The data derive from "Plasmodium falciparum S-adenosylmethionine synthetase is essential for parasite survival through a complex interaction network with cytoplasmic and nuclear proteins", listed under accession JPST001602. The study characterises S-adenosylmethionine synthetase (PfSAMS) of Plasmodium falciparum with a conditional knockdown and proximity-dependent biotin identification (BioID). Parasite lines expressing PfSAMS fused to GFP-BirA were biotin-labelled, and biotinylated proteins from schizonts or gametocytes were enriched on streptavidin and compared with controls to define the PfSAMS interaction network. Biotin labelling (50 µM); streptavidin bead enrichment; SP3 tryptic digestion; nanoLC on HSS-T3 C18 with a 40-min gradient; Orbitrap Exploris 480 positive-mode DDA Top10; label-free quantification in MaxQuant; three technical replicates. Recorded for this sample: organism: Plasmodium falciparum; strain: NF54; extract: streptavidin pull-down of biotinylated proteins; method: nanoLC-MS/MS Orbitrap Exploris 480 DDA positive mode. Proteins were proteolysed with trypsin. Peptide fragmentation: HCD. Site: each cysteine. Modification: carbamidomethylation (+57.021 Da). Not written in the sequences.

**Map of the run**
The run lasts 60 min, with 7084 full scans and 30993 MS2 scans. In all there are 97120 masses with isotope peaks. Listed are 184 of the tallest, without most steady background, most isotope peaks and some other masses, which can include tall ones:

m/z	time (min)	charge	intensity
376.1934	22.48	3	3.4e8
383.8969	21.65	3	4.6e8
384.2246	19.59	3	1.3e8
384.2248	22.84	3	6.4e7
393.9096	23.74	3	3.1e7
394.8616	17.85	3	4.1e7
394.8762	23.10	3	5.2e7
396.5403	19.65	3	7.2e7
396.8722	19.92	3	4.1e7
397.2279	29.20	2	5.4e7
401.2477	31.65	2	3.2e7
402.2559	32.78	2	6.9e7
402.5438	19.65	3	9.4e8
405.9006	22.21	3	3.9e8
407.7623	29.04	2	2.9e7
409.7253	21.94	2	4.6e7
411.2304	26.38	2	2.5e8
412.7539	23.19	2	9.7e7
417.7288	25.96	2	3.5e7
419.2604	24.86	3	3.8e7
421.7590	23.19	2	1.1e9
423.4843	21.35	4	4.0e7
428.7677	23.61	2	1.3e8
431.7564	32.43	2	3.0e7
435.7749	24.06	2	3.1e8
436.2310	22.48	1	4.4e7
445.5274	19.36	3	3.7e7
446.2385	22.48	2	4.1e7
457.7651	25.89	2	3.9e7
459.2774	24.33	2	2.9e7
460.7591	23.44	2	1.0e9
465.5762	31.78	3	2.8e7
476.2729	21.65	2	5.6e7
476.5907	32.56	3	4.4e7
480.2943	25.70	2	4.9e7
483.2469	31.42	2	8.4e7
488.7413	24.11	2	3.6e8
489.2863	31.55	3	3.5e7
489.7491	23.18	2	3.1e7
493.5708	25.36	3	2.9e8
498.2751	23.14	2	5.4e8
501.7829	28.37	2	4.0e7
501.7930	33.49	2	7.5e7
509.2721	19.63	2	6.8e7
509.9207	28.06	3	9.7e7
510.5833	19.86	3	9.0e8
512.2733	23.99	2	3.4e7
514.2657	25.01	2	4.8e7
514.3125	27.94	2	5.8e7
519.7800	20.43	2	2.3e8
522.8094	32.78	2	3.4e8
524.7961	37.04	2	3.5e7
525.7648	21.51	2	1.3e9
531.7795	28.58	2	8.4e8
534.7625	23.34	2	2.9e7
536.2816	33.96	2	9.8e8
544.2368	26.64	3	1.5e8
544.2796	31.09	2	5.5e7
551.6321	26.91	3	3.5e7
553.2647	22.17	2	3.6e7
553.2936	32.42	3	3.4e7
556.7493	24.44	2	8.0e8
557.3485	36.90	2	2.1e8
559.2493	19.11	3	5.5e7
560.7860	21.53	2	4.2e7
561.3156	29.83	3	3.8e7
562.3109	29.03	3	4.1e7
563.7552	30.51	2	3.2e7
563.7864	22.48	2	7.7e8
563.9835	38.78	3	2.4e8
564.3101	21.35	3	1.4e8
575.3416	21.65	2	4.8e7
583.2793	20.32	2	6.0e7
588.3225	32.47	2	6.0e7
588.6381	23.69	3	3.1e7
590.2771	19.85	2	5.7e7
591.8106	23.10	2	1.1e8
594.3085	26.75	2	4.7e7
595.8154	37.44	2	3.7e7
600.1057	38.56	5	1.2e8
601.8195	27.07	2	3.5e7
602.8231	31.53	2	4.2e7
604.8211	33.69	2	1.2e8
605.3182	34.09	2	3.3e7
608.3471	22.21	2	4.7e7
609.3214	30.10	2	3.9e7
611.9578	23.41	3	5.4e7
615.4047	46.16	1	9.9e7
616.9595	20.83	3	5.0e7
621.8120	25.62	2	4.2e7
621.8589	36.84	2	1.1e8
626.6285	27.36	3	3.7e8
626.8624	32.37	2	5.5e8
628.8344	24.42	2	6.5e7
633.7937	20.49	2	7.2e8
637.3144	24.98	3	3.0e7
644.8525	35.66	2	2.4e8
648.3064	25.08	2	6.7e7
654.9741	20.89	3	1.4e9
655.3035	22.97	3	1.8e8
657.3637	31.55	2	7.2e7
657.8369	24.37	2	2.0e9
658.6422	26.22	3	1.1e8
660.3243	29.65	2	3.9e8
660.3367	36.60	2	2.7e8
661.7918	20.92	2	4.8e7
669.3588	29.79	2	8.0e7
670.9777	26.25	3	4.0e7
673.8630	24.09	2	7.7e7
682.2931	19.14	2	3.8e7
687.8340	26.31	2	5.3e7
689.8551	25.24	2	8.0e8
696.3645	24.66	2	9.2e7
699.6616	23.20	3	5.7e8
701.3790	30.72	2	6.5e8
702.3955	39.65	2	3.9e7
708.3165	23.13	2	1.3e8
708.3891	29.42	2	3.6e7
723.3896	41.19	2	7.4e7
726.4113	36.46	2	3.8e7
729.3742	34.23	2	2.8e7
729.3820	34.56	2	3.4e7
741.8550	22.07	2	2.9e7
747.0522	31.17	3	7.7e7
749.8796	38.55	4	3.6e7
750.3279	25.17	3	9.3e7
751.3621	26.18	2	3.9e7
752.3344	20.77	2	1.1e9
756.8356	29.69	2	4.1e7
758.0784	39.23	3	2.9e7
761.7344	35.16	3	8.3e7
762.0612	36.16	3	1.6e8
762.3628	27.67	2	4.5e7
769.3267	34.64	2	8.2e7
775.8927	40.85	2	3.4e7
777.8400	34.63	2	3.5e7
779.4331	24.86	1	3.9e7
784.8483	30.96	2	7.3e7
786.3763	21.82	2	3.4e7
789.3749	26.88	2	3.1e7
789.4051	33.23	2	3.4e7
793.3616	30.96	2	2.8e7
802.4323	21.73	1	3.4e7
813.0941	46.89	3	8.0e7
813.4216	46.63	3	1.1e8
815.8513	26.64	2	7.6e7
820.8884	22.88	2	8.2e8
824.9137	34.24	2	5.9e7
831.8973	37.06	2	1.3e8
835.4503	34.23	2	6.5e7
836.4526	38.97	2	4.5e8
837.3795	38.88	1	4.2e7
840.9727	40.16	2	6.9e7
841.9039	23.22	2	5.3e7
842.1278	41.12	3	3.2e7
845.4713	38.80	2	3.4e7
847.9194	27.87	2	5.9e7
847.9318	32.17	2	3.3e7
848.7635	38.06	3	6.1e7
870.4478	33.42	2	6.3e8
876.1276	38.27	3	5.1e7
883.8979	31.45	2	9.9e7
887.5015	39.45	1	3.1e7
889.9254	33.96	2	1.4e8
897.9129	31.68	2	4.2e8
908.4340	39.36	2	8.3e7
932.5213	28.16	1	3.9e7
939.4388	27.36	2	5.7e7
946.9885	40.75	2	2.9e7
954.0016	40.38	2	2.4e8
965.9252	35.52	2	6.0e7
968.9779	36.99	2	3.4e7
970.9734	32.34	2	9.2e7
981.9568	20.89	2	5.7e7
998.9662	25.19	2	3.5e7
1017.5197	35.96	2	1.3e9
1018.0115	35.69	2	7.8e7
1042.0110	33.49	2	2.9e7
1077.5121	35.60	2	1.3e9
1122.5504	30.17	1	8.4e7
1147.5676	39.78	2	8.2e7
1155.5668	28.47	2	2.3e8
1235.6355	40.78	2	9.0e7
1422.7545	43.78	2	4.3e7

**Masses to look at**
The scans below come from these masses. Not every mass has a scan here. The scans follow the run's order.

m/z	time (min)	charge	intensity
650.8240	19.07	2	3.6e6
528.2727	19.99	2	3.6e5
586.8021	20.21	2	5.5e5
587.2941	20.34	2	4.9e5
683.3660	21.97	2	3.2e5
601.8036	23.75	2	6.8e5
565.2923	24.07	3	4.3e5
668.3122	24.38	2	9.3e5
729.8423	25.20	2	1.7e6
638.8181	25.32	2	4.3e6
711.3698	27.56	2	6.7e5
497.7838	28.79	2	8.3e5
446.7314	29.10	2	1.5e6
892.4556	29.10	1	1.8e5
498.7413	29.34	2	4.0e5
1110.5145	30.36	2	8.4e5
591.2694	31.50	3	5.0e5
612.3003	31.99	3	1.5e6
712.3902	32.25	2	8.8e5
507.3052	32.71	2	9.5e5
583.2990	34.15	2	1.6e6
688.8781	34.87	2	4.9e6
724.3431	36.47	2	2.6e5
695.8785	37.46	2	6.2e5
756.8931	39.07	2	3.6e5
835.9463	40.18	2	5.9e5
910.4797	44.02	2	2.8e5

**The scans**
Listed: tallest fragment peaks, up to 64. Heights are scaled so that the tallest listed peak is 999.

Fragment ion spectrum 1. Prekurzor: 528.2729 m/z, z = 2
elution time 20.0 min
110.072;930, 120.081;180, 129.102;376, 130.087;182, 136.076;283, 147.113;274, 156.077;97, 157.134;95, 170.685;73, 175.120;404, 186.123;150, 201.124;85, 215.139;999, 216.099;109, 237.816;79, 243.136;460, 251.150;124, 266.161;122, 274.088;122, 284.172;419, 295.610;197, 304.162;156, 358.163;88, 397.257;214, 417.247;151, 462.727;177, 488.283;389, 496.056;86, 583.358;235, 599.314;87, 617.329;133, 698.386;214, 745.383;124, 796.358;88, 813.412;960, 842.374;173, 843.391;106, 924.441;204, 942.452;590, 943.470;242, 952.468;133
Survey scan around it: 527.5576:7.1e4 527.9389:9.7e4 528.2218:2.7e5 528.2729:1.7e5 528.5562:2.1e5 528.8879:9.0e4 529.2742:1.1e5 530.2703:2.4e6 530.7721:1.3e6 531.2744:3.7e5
Peptide call: LEDDSVLHK
How sure: near certain, 99%
Peak identities:
  110.072 imm. H
  129.102 y1-H2O
  130.087 y1-NH3
  147.113 y1
  215.139 a2
  243.136 b2
  251.150 internal LH
  266.161 y2-H2O
  284.172 y2
  358.163 b3
  397.257 y3
  462.727 y8-H2O^2
  583.358 y5
  698.386 y6
  813.412 y7
  924.441 y8-H2O
  942.452 y8

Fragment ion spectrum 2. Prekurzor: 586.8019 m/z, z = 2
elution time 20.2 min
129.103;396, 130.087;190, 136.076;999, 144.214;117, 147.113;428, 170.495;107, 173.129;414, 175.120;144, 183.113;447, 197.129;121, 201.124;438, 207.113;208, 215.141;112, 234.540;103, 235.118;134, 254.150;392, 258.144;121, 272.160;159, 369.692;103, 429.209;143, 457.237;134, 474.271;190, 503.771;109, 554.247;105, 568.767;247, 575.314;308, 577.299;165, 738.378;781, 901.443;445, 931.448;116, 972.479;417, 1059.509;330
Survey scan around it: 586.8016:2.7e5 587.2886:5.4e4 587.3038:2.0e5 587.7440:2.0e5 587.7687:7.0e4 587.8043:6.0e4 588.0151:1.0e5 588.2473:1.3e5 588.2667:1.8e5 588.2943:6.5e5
Peptide call: LSAYYTNNVK
How sure: near certain, 99%
Peak identities:
  129.103 y1-H2O
  130.087 y1-NH3
  136.076 imm. Y
  147.113 y1
  173.129 a2
  183.113 b2-H2O
  201.124 b2
  254.150 b3-H2O
  272.160 b3
  369.692 y6^2
  429.209 internal TNNV
  457.237 y4-NH3
  474.271 y4
  575.314 y5
  738.378 y6
  901.443 y7
  972.479 y8
  1059.509 y9

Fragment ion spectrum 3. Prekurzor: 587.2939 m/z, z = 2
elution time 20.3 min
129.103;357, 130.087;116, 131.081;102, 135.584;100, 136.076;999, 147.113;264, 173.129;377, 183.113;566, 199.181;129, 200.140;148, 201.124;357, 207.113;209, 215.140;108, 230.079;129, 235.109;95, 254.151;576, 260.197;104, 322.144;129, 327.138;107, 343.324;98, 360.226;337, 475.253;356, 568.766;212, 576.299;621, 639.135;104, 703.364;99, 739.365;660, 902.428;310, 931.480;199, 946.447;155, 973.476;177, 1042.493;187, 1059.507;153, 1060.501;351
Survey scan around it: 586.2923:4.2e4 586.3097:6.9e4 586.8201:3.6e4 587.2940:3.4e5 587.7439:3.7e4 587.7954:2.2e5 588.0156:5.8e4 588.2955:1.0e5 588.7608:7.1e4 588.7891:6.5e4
Relative to scan 2, the neutral mass is about 0.98 Da heavier. Recurring here: that scan's b2 and y1. Shifted by that mass: that scan's y4 to 475.253, y5 to 576.299, y6 to 739.365, y7 to 902.428, y8 to 973.476.
Peptide call: LSAYYTN(deam)NVK
How sure: very likely, 95%
Peak identities:
  129.103 y1-H2O
  130.087 y1-NH3
  136.076 imm. Y
  147.113 y1
  173.129 a2
  183.113 b2-H2O
  201.124 b2
  207.113 internal AY-CO
  230.079 internal N(deam)N
  235.109 internal AY
  254.151 b3-H2O
  327.138 internal YY
  360.226 y3
  475.253 y4
  576.299 y5
  739.365 y6
  902.428 y7
  973.476 y8
  1042.493 y9-H2O
  1060.501 y9

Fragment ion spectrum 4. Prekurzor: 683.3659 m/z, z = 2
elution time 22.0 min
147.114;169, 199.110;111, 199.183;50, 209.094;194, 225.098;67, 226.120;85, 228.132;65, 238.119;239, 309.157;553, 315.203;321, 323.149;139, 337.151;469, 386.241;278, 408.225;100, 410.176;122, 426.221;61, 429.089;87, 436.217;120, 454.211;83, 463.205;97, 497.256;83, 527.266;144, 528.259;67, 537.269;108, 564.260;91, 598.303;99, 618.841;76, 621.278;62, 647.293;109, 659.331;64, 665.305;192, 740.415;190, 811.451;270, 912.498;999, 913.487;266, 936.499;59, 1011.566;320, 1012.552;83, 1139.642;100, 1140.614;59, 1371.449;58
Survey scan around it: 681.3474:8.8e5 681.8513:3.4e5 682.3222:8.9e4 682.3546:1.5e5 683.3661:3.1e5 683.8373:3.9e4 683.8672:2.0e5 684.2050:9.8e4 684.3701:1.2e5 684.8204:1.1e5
Peptide call: EPGAVTAK(bio)APAK
How sure: very likely, 90%
Peak identities:
  147.114 y1
  199.110 a2
  209.094 b2-H2O
  226.120 internal PGA
  228.132 internal GAV
  315.203 y3
  337.151 b4-H2O
  386.241 y4
  426.221 internal AK(bio)
  436.217 b5-H2O
  497.256 internal AK(bio)A
  527.266 internal TAK(bio)
  537.269 b6-H2O
  598.303 internal TAK(bio)A
  618.841 y11^2
  740.415 y5
  811.451 y6
  912.498 y7
  1011.566 y8

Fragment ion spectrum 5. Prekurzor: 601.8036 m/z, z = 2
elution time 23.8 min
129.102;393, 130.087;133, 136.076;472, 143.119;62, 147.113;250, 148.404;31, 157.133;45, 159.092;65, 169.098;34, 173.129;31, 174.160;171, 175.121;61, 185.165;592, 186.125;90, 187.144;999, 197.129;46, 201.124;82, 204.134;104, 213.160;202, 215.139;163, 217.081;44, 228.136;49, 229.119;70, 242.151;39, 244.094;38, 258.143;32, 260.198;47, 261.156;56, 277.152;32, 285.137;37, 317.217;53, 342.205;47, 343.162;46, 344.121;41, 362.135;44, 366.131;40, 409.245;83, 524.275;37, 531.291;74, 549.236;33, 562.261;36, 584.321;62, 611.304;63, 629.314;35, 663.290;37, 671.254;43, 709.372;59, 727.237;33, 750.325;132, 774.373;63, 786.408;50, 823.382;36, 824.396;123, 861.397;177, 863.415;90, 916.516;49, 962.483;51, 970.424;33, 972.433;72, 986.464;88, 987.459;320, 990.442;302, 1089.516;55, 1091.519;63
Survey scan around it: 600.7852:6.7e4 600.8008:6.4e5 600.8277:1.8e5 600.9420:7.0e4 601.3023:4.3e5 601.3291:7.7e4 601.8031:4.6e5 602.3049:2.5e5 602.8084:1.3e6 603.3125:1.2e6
Peptide call: LVESYSDYVK
How sure: near certain, 99%
Peak identities:
  129.102 y1-H2O
  130.087 y1-NH3
  136.076 imm. Y
  147.113 y1
  185.165 a2
  213.160 b2
  342.205 b3
  366.131 internal YSD
  409.245 y3
  524.275 y4
  611.304 y5
  774.373 y6
  861.397 y7
  972.433 y8-H2O
  990.442 y8
  1089.516 y9

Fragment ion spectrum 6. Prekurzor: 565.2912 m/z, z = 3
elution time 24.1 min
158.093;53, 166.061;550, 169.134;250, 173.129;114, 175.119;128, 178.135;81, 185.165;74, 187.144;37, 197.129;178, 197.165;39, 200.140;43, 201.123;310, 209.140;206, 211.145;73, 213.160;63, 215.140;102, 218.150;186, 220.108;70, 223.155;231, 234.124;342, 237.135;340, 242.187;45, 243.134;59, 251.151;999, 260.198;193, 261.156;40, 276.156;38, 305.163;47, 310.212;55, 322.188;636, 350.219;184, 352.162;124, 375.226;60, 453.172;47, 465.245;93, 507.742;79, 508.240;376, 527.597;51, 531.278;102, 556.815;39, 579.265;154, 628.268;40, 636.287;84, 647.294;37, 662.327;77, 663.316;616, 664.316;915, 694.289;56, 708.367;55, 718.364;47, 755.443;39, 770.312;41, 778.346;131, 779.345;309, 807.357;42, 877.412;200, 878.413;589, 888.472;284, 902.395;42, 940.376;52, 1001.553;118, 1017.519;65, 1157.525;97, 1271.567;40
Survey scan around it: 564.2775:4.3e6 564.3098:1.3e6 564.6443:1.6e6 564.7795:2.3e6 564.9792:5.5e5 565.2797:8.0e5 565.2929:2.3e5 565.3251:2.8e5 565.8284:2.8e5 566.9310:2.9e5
Peptide call: IPVINPDYNHPTDAK
How sure: very likely, 90%
Peak identities:
  200.140 y2-H2O
  201.123 y2-NH3
  211.145 b2
  218.150 y2
  310.212 b3
  527.597 y14^3
  531.278 y5
  579.265 y10^2
  636.287 y11^2
  1157.525 y10
  1271.567 y11
Probably co-isolated: KLGIDVEVEK/2 at m/z 565.33, with b2 242.187, y2 276.156, y3 375.226, y6 718.364, y8 888.472, y9 1001.553

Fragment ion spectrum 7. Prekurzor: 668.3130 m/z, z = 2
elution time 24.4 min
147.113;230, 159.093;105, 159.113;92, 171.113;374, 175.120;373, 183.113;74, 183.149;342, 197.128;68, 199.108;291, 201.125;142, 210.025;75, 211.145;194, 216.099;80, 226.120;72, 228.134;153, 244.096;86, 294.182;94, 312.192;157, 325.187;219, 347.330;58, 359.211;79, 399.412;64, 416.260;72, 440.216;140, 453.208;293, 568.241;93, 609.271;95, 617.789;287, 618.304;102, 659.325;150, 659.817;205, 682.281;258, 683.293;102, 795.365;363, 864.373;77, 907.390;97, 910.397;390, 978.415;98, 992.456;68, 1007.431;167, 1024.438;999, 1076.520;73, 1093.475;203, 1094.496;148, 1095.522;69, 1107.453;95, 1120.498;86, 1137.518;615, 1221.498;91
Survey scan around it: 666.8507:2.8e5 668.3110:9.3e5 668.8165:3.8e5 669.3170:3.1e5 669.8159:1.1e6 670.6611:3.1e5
Peptide call: TPLNDLNDYDR
How sure: near certain, 99%
Peak identities:
  171.113 a2
  175.120 y1
  183.149 internal PL-CO
  199.108 b2
  211.145 internal PL
  228.134 internal LN
  294.182 b3-H2O
  312.192 b3
  325.187 internal PLN
  440.216 internal PLND
  453.208 y3
  568.241 y4
  609.271 y10-NH3^2
  617.789 y10^2
  682.281 y5
  795.365 y6
  910.397 y7
  1024.438 y8
  1120.498 y9-NH3
  1137.518 y9

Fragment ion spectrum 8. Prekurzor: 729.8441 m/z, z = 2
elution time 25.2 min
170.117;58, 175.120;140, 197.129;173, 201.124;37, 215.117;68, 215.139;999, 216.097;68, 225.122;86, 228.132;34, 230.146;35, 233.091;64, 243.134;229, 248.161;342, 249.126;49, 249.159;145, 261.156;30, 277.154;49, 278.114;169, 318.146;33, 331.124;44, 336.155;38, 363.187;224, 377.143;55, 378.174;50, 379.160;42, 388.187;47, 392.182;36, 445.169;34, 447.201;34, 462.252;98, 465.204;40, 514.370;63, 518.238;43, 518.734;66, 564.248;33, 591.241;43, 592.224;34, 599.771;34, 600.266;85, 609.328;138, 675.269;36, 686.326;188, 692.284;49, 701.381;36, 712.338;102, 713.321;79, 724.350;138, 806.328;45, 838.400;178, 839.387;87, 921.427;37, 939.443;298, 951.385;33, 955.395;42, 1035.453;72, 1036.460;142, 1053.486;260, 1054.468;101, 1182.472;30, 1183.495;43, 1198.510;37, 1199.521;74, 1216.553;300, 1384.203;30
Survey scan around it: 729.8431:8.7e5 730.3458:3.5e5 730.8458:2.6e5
Peptide call: EIYNTNDFVDTK
How sure: near certain, 99%
Peak identities:
  215.139 a2
  216.097 internal NT
  225.122 b2-H2O
  230.146 y2-H2O
  243.134 b2
  248.161 y2
  249.159 internal IY-CO
  277.154 internal IY
  278.114 internal YN
  331.124 internal TND
  363.187 y3
  379.160 internal YNT
  388.187 b3-H2O
  445.169 internal NTND
  462.252 y4
  518.238 y9-H2O^2
  518.734 y9-NH3^2
  599.771 y10-H2O^2
  600.266 y10-NH3^2
  609.328 y5
  724.350 y6
  838.400 y7
  921.427 y8-H2O
  939.443 y8
  1036.460 y9-NH3
  1053.486 y9
  1199.521 y10-NH3
  1216.553 y10

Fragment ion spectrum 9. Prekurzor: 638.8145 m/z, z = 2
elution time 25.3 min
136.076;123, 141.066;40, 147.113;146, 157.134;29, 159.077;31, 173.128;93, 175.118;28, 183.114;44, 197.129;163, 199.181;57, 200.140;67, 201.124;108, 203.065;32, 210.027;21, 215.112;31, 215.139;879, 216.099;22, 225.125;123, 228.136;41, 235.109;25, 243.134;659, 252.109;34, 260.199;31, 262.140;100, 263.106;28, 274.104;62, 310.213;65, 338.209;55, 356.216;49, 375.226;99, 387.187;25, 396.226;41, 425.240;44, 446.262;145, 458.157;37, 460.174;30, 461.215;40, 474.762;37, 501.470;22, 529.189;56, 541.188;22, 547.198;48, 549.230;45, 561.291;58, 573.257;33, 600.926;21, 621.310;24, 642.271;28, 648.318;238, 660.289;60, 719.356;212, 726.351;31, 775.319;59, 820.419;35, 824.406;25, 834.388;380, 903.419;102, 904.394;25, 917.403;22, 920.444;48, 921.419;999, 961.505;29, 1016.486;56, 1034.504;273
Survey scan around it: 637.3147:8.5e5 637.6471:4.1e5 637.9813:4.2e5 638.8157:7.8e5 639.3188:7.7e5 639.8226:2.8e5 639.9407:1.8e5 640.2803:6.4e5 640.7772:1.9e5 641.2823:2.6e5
Peptide call: no peptide assigned

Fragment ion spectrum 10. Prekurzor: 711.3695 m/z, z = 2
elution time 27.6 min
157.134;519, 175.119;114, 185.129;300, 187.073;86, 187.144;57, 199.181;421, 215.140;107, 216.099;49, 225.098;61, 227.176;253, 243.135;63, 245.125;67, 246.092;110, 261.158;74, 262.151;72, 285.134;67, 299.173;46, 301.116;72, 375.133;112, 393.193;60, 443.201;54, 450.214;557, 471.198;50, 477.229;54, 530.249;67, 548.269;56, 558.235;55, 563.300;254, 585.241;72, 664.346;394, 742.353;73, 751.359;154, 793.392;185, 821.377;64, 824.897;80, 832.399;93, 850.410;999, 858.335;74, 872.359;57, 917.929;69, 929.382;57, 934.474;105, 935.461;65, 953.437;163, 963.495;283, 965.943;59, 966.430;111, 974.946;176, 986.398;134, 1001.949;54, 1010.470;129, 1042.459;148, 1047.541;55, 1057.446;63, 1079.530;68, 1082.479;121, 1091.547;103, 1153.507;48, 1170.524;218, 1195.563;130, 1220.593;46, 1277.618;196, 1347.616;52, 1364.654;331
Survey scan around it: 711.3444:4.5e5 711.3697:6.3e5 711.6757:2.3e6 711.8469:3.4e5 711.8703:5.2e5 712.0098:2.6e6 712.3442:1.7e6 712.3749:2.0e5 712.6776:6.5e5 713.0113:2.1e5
Peptide call: LILEGNSFATDNK
How sure: very likely, 90%
Peak identities:
  199.181 a2
  227.176 b2
  261.158 y2
  477.229 y4
  548.269 y5
  953.437 y9
  1082.479 y10
  1195.563 y11

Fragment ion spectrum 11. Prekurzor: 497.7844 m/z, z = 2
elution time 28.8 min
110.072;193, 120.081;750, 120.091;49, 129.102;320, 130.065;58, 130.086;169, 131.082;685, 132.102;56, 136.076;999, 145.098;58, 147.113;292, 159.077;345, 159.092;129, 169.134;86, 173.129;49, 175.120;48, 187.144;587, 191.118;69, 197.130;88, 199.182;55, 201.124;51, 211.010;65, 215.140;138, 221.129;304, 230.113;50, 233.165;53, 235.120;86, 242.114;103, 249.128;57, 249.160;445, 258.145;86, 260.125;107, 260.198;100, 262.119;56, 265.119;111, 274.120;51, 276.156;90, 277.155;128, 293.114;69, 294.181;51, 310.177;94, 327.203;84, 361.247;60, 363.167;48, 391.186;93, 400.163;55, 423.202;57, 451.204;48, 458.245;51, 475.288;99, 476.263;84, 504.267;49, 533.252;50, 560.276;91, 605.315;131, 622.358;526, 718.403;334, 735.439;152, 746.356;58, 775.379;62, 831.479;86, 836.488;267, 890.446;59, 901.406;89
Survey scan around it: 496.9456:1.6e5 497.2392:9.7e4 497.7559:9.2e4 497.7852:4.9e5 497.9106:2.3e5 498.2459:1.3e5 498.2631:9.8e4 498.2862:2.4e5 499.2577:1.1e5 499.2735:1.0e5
Peptide call: SATIFNTLK
How sure: near certain, 99%
Peak identities:
  120.081 imm. F
  129.102 y1-H2O
  130.086 y1-NH3
  131.082 a2
  147.113 y1
  159.077 b2
  242.114 b3-H2O
  260.125 b3
  260.198 y2
  361.247 y3
  363.167 internal FNT
  475.288 y4
  622.358 y5
  735.439 y6
  836.488 y7

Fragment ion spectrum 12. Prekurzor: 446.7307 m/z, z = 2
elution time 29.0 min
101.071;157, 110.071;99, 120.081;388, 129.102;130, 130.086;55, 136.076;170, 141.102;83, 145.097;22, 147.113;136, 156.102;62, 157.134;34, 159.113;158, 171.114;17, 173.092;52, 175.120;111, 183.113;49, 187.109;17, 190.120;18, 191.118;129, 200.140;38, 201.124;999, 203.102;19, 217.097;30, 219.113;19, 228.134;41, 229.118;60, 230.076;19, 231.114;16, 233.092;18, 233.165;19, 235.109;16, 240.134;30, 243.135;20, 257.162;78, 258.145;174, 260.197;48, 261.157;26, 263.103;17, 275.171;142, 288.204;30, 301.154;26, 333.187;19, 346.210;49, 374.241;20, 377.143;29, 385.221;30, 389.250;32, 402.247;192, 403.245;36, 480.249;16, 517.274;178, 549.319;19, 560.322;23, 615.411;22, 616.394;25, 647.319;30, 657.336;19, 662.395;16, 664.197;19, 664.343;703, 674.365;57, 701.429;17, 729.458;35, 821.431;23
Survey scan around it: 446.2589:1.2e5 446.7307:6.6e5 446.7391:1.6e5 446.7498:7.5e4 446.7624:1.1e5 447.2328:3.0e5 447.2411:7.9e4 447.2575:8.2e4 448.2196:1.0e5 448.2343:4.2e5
Peptide call: DIFDNIR
How sure: near certain, 98%
Peak identities:
  120.081 imm. F
  175.120 y1
  200.140 internal NI-CO
  201.124 a2
  228.134 internal NI
  229.118 b2
  230.076 internal DN
  235.109 internal FD-CO
  263.103 internal FD
  288.204 y2
  385.221 y3-NH3
  402.247 y3
  517.274 y4
  647.319 y5-NH3
  664.343 y5

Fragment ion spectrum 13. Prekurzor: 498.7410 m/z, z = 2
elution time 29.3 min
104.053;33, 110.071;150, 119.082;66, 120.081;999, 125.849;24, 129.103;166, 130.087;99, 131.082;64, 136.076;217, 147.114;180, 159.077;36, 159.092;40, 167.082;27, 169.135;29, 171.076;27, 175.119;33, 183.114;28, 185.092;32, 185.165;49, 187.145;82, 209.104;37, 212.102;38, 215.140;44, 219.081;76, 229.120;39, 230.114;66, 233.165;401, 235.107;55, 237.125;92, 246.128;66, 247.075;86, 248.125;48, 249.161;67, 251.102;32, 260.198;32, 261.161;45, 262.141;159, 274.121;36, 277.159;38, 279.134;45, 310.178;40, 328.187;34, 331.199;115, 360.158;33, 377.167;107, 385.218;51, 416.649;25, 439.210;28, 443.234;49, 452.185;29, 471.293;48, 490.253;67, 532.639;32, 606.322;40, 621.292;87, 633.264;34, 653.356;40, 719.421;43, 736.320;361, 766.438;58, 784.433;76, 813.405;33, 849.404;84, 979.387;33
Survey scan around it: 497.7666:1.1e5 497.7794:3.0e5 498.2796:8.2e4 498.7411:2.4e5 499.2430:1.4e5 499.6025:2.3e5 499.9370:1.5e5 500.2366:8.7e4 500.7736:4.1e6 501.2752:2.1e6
Peptide call: FIDMLDDK
How sure: near certain, 99%
Peak identities:
  104.053 imm. M
  120.081 imm. F
  129.103 y1-H2O
  130.087 y1-NH3
  147.114 y1
  219.081 internal DM-CO
  229.120 internal ID
  233.165 a2
  247.075 internal DM
  261.161 b2
  262.141 y2
  360.158 internal IDM
  377.167 y3
  490.253 y4
  621.292 y5
  736.320 y6
  849.404 y7

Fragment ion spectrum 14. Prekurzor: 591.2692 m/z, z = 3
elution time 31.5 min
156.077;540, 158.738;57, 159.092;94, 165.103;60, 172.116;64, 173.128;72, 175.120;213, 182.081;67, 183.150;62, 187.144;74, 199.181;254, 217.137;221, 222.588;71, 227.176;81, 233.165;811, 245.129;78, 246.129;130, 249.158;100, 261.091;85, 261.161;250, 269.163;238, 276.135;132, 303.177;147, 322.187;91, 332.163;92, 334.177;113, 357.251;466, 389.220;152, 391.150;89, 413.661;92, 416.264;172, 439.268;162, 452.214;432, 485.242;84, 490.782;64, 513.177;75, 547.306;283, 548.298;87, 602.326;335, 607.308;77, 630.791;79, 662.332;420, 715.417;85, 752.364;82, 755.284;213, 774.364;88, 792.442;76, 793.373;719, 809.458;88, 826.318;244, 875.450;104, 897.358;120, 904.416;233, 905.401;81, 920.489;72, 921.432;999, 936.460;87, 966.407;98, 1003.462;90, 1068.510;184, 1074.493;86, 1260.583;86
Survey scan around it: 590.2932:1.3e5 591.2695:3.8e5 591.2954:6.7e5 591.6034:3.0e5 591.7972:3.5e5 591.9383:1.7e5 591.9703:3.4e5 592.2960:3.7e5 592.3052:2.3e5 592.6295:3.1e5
Peptide call: DMHEQNAACLYGLIH
How sure: near certain, 99%
Peak identities:
  156.077 y1
  269.163 y2
  413.661 b7^2
  439.268 y4
  513.177 b4
  602.326 y5
  715.417 y6
  755.284 b6
  826.318 b7
  875.450 y7
  897.358 b8

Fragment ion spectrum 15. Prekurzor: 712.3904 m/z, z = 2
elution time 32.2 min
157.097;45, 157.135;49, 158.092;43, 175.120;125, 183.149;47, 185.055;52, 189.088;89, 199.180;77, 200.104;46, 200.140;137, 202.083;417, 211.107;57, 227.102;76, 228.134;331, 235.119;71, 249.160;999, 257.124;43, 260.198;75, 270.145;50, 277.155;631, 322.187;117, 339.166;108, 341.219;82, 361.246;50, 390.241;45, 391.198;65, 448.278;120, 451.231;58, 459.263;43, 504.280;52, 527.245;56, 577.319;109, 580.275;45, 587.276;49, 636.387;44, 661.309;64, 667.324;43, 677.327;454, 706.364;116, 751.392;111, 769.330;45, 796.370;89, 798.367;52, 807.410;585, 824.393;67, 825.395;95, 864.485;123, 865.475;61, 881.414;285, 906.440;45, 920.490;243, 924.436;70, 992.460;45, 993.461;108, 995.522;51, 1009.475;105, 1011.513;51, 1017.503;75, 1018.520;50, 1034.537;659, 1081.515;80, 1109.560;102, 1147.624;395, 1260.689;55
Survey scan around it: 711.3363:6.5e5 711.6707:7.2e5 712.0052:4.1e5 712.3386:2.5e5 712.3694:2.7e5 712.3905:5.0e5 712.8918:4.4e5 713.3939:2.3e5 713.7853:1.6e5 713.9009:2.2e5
Peptide call: YLINITEESTLK
How sure: near certain, 99%
Peak identities:
  189.088 internal ST
  200.140 internal IN-CO
  228.134 internal IN
  249.160 a2
  260.198 y2
  277.155 b2
  341.219 internal LIN
  361.246 y3
  390.241 b3
  448.278 y4
  504.280 b4
  577.319 y5
  706.364 y6
  807.410 y7
  920.490 y8
  1017.503 y9-NH3
  1034.537 y9
  1147.624 y10
  1260.689 y11
Probably co-isolated: GVMEHLEQQAQGFPEEFR/3 at m/z 711.34, with b2 157.097, y1 175.120, y2 322.187, y3 451.231, y4 580.275, b6 667.324, y5 677.327, b7 796.370, y6 824.393, y7 881.414, y8 1009.475

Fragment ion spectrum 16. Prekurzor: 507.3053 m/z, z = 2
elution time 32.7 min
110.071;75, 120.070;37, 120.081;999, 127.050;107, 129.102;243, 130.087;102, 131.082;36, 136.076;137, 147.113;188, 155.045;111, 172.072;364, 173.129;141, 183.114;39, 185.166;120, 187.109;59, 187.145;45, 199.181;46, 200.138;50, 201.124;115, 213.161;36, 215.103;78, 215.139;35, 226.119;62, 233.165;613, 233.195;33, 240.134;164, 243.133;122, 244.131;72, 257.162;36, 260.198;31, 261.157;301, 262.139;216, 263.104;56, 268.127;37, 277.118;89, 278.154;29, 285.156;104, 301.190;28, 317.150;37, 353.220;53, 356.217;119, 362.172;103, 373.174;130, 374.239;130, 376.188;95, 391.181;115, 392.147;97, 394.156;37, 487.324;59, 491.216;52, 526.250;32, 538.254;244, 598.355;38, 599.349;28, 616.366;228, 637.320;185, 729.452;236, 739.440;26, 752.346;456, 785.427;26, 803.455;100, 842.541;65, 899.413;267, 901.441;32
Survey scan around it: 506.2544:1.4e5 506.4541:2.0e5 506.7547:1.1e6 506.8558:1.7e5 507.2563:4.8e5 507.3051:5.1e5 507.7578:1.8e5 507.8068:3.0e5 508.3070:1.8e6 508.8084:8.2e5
Peptide call: GNILEIINK
How sure: near certain, 99%
Peak identities:
  129.102 y1-H2O
  130.087 y1-NH3
  147.113 y1
  155.045 b2-NH3
  172.072 b2
  244.131 y2-NH3
  257.162 a3
  261.157 y2
  268.127 b3-NH3
  285.156 b3
  356.217 internal ILE
  374.239 y3
  487.324 y4
  598.355 y5-H2O
  599.349 y5-NH3
  616.366 y5
  729.452 y6
  842.541 y7

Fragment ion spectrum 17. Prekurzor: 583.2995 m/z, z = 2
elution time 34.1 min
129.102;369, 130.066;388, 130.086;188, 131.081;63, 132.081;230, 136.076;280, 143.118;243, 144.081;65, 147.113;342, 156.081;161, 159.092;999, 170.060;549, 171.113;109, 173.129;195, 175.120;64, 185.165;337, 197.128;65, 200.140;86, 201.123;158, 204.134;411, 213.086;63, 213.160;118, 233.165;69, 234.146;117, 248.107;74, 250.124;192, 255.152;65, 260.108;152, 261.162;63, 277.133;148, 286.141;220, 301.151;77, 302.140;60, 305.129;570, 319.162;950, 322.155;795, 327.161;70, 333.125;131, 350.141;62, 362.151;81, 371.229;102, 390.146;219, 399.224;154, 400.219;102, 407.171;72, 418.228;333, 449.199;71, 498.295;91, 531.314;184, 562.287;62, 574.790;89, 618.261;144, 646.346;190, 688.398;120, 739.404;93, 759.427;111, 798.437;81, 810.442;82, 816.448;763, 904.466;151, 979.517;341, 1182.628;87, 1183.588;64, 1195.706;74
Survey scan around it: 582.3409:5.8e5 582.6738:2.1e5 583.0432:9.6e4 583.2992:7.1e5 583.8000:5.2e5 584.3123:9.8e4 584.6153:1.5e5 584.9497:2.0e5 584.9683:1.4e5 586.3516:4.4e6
Peptide call: WYGLDLVN(deam)GK
How sure: near certain, 99%
Peak identities:
  129.102 y1-H2O
  130.086 y1-NH3
  136.076 imm. Y
  143.118 internal GL-CO
  147.113 y1
  159.092 imm. W
  171.113 internal GL
  185.165 internal LV-CO
  204.134 y2
  213.160 internal LV
  286.141 internal GLD
  301.151 y3-H2O
  319.162 y3
  322.155 a2
  399.224 internal GLDL
  400.219 y8-NH3^2
  407.171 b3
  418.228 y4
  531.314 y5
  574.790 precursor-NH3^2
  646.346 y6
  759.427 y7
  798.437 y8-H2O
  816.448 y8
  979.517 y9

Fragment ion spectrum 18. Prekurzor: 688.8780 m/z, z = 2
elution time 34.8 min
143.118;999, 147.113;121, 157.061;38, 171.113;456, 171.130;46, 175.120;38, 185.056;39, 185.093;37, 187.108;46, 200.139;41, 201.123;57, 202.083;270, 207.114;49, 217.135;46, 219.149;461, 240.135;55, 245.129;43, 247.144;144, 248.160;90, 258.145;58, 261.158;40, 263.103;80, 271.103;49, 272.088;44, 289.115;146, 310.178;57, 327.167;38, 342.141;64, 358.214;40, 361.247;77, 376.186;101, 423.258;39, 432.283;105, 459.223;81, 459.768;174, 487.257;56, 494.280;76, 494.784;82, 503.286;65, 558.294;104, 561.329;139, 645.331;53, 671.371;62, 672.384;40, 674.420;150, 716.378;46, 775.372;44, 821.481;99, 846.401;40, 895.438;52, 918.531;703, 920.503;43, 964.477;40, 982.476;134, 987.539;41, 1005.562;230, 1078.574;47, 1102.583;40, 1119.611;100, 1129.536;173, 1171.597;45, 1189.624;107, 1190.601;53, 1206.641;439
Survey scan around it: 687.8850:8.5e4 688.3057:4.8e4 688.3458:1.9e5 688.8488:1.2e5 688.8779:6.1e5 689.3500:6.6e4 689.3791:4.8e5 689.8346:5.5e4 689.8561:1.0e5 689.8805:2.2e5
Peptide call: AVSNSPFLEALTK
How sure: near certain, 99%
Peak identities:
  143.118 a2
  147.113 y1
  171.113 b2
  185.093 internal SP
  187.108 internal VS
  202.083 internal SN
  217.135 internal PF-CO
  240.135 b3-H2O
  245.129 internal PF
  248.160 y2
  258.145 b3
  261.158 internal FL
  271.103 internal SNS-H2O
  289.115 internal SNS
  358.214 internal PFL
  361.247 y3
  432.283 y4
  459.223 b5
  459.768 y8^2
  487.257 internal PFLE
  494.280 y9-H2O^2
  494.784 y9-H2O^2+i
  503.286 y9^2
  558.294 internal PFLEA
  561.329 y5
  674.420 y6
  821.481 y7
  918.531 y8
  987.539 y9-H2O
  1005.562 y9
  1102.583 y10-NH3
  1119.611 y10
  1189.624 y11-NH3
  1206.641 y11

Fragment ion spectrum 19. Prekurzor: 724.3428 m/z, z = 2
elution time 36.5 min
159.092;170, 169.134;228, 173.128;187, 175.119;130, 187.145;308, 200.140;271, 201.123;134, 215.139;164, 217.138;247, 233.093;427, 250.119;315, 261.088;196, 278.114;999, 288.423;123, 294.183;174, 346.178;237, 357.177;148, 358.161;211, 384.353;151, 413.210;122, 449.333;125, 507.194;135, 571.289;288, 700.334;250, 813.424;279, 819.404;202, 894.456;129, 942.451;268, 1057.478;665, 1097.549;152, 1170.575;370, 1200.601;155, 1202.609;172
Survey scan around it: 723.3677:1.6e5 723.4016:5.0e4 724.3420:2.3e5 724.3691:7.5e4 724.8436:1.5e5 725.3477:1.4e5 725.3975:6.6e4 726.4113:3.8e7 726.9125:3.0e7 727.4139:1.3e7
Peptide call: YNIDELENYFK
How sure: near certain, 99%
Peak identities:
  250.119 a2
  261.088 b2-NH3
  278.114 b2
  294.183 y2
  357.177 internal LEN
  358.161 internal IDE
  571.289 y4
  700.334 y5
  813.424 y6
  942.451 y7
  1057.478 y8
  1170.575 y9

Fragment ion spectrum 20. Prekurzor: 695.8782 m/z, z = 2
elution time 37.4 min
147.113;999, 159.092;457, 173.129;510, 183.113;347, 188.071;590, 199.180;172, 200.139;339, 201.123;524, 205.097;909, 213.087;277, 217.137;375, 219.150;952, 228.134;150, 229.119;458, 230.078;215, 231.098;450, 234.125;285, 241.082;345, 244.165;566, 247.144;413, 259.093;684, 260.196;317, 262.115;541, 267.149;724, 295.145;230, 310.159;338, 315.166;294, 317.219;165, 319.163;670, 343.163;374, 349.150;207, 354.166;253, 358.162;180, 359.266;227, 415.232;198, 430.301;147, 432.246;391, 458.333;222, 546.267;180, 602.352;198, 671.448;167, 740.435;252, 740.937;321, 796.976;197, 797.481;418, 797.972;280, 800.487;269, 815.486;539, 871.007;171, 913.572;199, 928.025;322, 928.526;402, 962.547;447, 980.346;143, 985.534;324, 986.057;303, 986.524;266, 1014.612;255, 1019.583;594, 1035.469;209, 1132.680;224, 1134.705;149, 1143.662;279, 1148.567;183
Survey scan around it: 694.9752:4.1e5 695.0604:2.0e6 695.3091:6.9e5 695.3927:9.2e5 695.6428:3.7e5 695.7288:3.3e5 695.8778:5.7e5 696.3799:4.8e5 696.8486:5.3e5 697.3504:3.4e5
Peptide call: EELGFDEIVVIK
How sure: near certain, 99%
Peak identities:
  147.113 y1
  231.098 a2
  241.082 b2-H2O
  259.093 b2
  260.196 y2
  354.166 b3-H2O
  358.162 internal DEI
  359.266 y3
  458.333 y4
  797.481 y7-H2O
  815.486 y7
  962.547 y8
  1019.583 y9
  1132.680 y10
Probably co-isolated: FVETIELQIGLK/2 at m/z 695.41, with b2 247.144, y3 317.219, y4 430.301, y6 671.448, y7 800.487, y8 913.572, y10 1143.662

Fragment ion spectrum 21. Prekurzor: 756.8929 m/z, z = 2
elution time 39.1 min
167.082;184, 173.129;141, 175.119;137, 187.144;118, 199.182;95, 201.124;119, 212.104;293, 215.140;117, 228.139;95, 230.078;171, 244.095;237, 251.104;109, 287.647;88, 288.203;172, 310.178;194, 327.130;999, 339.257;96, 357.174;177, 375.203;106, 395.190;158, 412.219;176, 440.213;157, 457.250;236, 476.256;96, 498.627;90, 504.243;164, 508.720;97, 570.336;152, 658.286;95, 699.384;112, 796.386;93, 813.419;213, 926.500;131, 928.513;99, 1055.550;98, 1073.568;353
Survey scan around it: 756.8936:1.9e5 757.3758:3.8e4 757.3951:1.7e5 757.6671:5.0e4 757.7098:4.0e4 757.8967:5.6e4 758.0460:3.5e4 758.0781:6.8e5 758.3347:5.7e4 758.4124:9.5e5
Peptide call: PNDIFINEIFYK
How sure: near certain, 99%
Peak identities:
  212.104 b2
  230.078 internal ND
  244.095 internal NE
  310.178 y2
  327.130 b3
  375.203 internal FIN
  412.219 a4
  440.213 b4
  457.250 y3
  570.336 y4
  699.384 y5
  796.386 b7-H2O
  813.419 y6
  926.500 y7
  1055.550 y8-H2O
  1073.568 y8

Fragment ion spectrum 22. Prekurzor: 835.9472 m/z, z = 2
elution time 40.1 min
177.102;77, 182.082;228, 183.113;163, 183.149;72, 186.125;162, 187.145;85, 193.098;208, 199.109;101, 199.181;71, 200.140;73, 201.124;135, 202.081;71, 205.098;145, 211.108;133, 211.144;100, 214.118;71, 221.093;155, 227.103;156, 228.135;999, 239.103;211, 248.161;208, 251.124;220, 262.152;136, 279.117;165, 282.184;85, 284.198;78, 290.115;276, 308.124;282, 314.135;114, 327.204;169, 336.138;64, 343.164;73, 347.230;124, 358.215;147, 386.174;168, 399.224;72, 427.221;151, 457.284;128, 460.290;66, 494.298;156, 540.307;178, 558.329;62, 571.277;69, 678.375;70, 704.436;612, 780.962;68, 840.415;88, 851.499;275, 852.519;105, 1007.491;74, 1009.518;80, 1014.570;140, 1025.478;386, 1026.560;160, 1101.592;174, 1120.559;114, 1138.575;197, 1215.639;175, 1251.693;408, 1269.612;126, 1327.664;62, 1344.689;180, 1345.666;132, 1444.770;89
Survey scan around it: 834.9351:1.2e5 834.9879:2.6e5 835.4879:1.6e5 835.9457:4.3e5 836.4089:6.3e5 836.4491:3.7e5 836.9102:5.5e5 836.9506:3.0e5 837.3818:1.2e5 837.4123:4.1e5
Peptide call: LNVENSYFPLFVTK
How sure: near certain, 99%
Peak identities:
  200.140 a2
  211.108 b2-NH3
  228.135 b2
  248.161 y2
  327.204 b3
  343.164 internal NVE
  347.230 y3
  358.215 internal FPL
  457.284 internal PLFV
  494.298 y4
  558.329 internal PLFVT
  704.436 y6
  851.499 y7
  1014.570 y8
  1101.592 y9
  1215.639 y10
  1327.664 y11-NH3
  1344.689 y11

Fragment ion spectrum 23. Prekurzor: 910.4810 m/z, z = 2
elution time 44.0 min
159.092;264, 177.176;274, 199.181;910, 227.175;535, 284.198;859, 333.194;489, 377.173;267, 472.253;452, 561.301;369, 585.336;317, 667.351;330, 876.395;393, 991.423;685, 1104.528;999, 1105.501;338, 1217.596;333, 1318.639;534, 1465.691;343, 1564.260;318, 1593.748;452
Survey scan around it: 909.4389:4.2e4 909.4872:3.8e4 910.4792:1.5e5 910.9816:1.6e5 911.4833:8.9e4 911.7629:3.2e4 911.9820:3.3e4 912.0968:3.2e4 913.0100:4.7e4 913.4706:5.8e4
Peptide call: ILGAFTLIDEGELDWK
How sure: near certain, 99%
Peak identities:
  159.092 imm. W
  199.181 a2
  227.175 b2
  284.198 b3
  333.194 y2
  561.301 y4
  585.336 b6-H2O
  876.395 y7
  991.423 y8
  1104.528 y9
  1217.596 y10
  1318.639 y11
  1465.691 y12
  1593.748 y14

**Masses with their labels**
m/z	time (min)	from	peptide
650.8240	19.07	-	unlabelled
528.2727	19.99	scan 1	LEDDSVLHK
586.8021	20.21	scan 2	LSAYYTNNVK
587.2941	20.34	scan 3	LSAYYTN(deam)NVK
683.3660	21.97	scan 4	EPGAVTAK(bio)APAK
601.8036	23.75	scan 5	LVESYSDYVK
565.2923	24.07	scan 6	IPVINPDYNHPTDAK
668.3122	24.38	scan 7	TPLNDLNDYDR
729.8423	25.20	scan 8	EIYNTNDFVDTK
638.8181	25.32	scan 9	unlabelled
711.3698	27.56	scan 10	LILEGNSFATDNK
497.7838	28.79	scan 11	SATIFNTLK
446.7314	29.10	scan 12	DIFDNIR
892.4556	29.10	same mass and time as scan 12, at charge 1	DIFDNIR
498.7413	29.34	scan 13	FIDMLDDK
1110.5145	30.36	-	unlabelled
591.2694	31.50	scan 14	DMHEQNAACLYGLIH
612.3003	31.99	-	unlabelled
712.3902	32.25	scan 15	YLINITEESTLK
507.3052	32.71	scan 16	GNILEIINK
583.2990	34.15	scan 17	WYGLDLVN(deam)GK
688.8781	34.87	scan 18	AVSNSPFLEALTK
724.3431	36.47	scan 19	YNIDELENYFK
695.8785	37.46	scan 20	EELGFDEIVVIK
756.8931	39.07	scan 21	PNDIFINEIFYK
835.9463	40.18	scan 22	LNVENSYFPLFVTK
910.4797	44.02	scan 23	ILGAFTLIDEGELDWK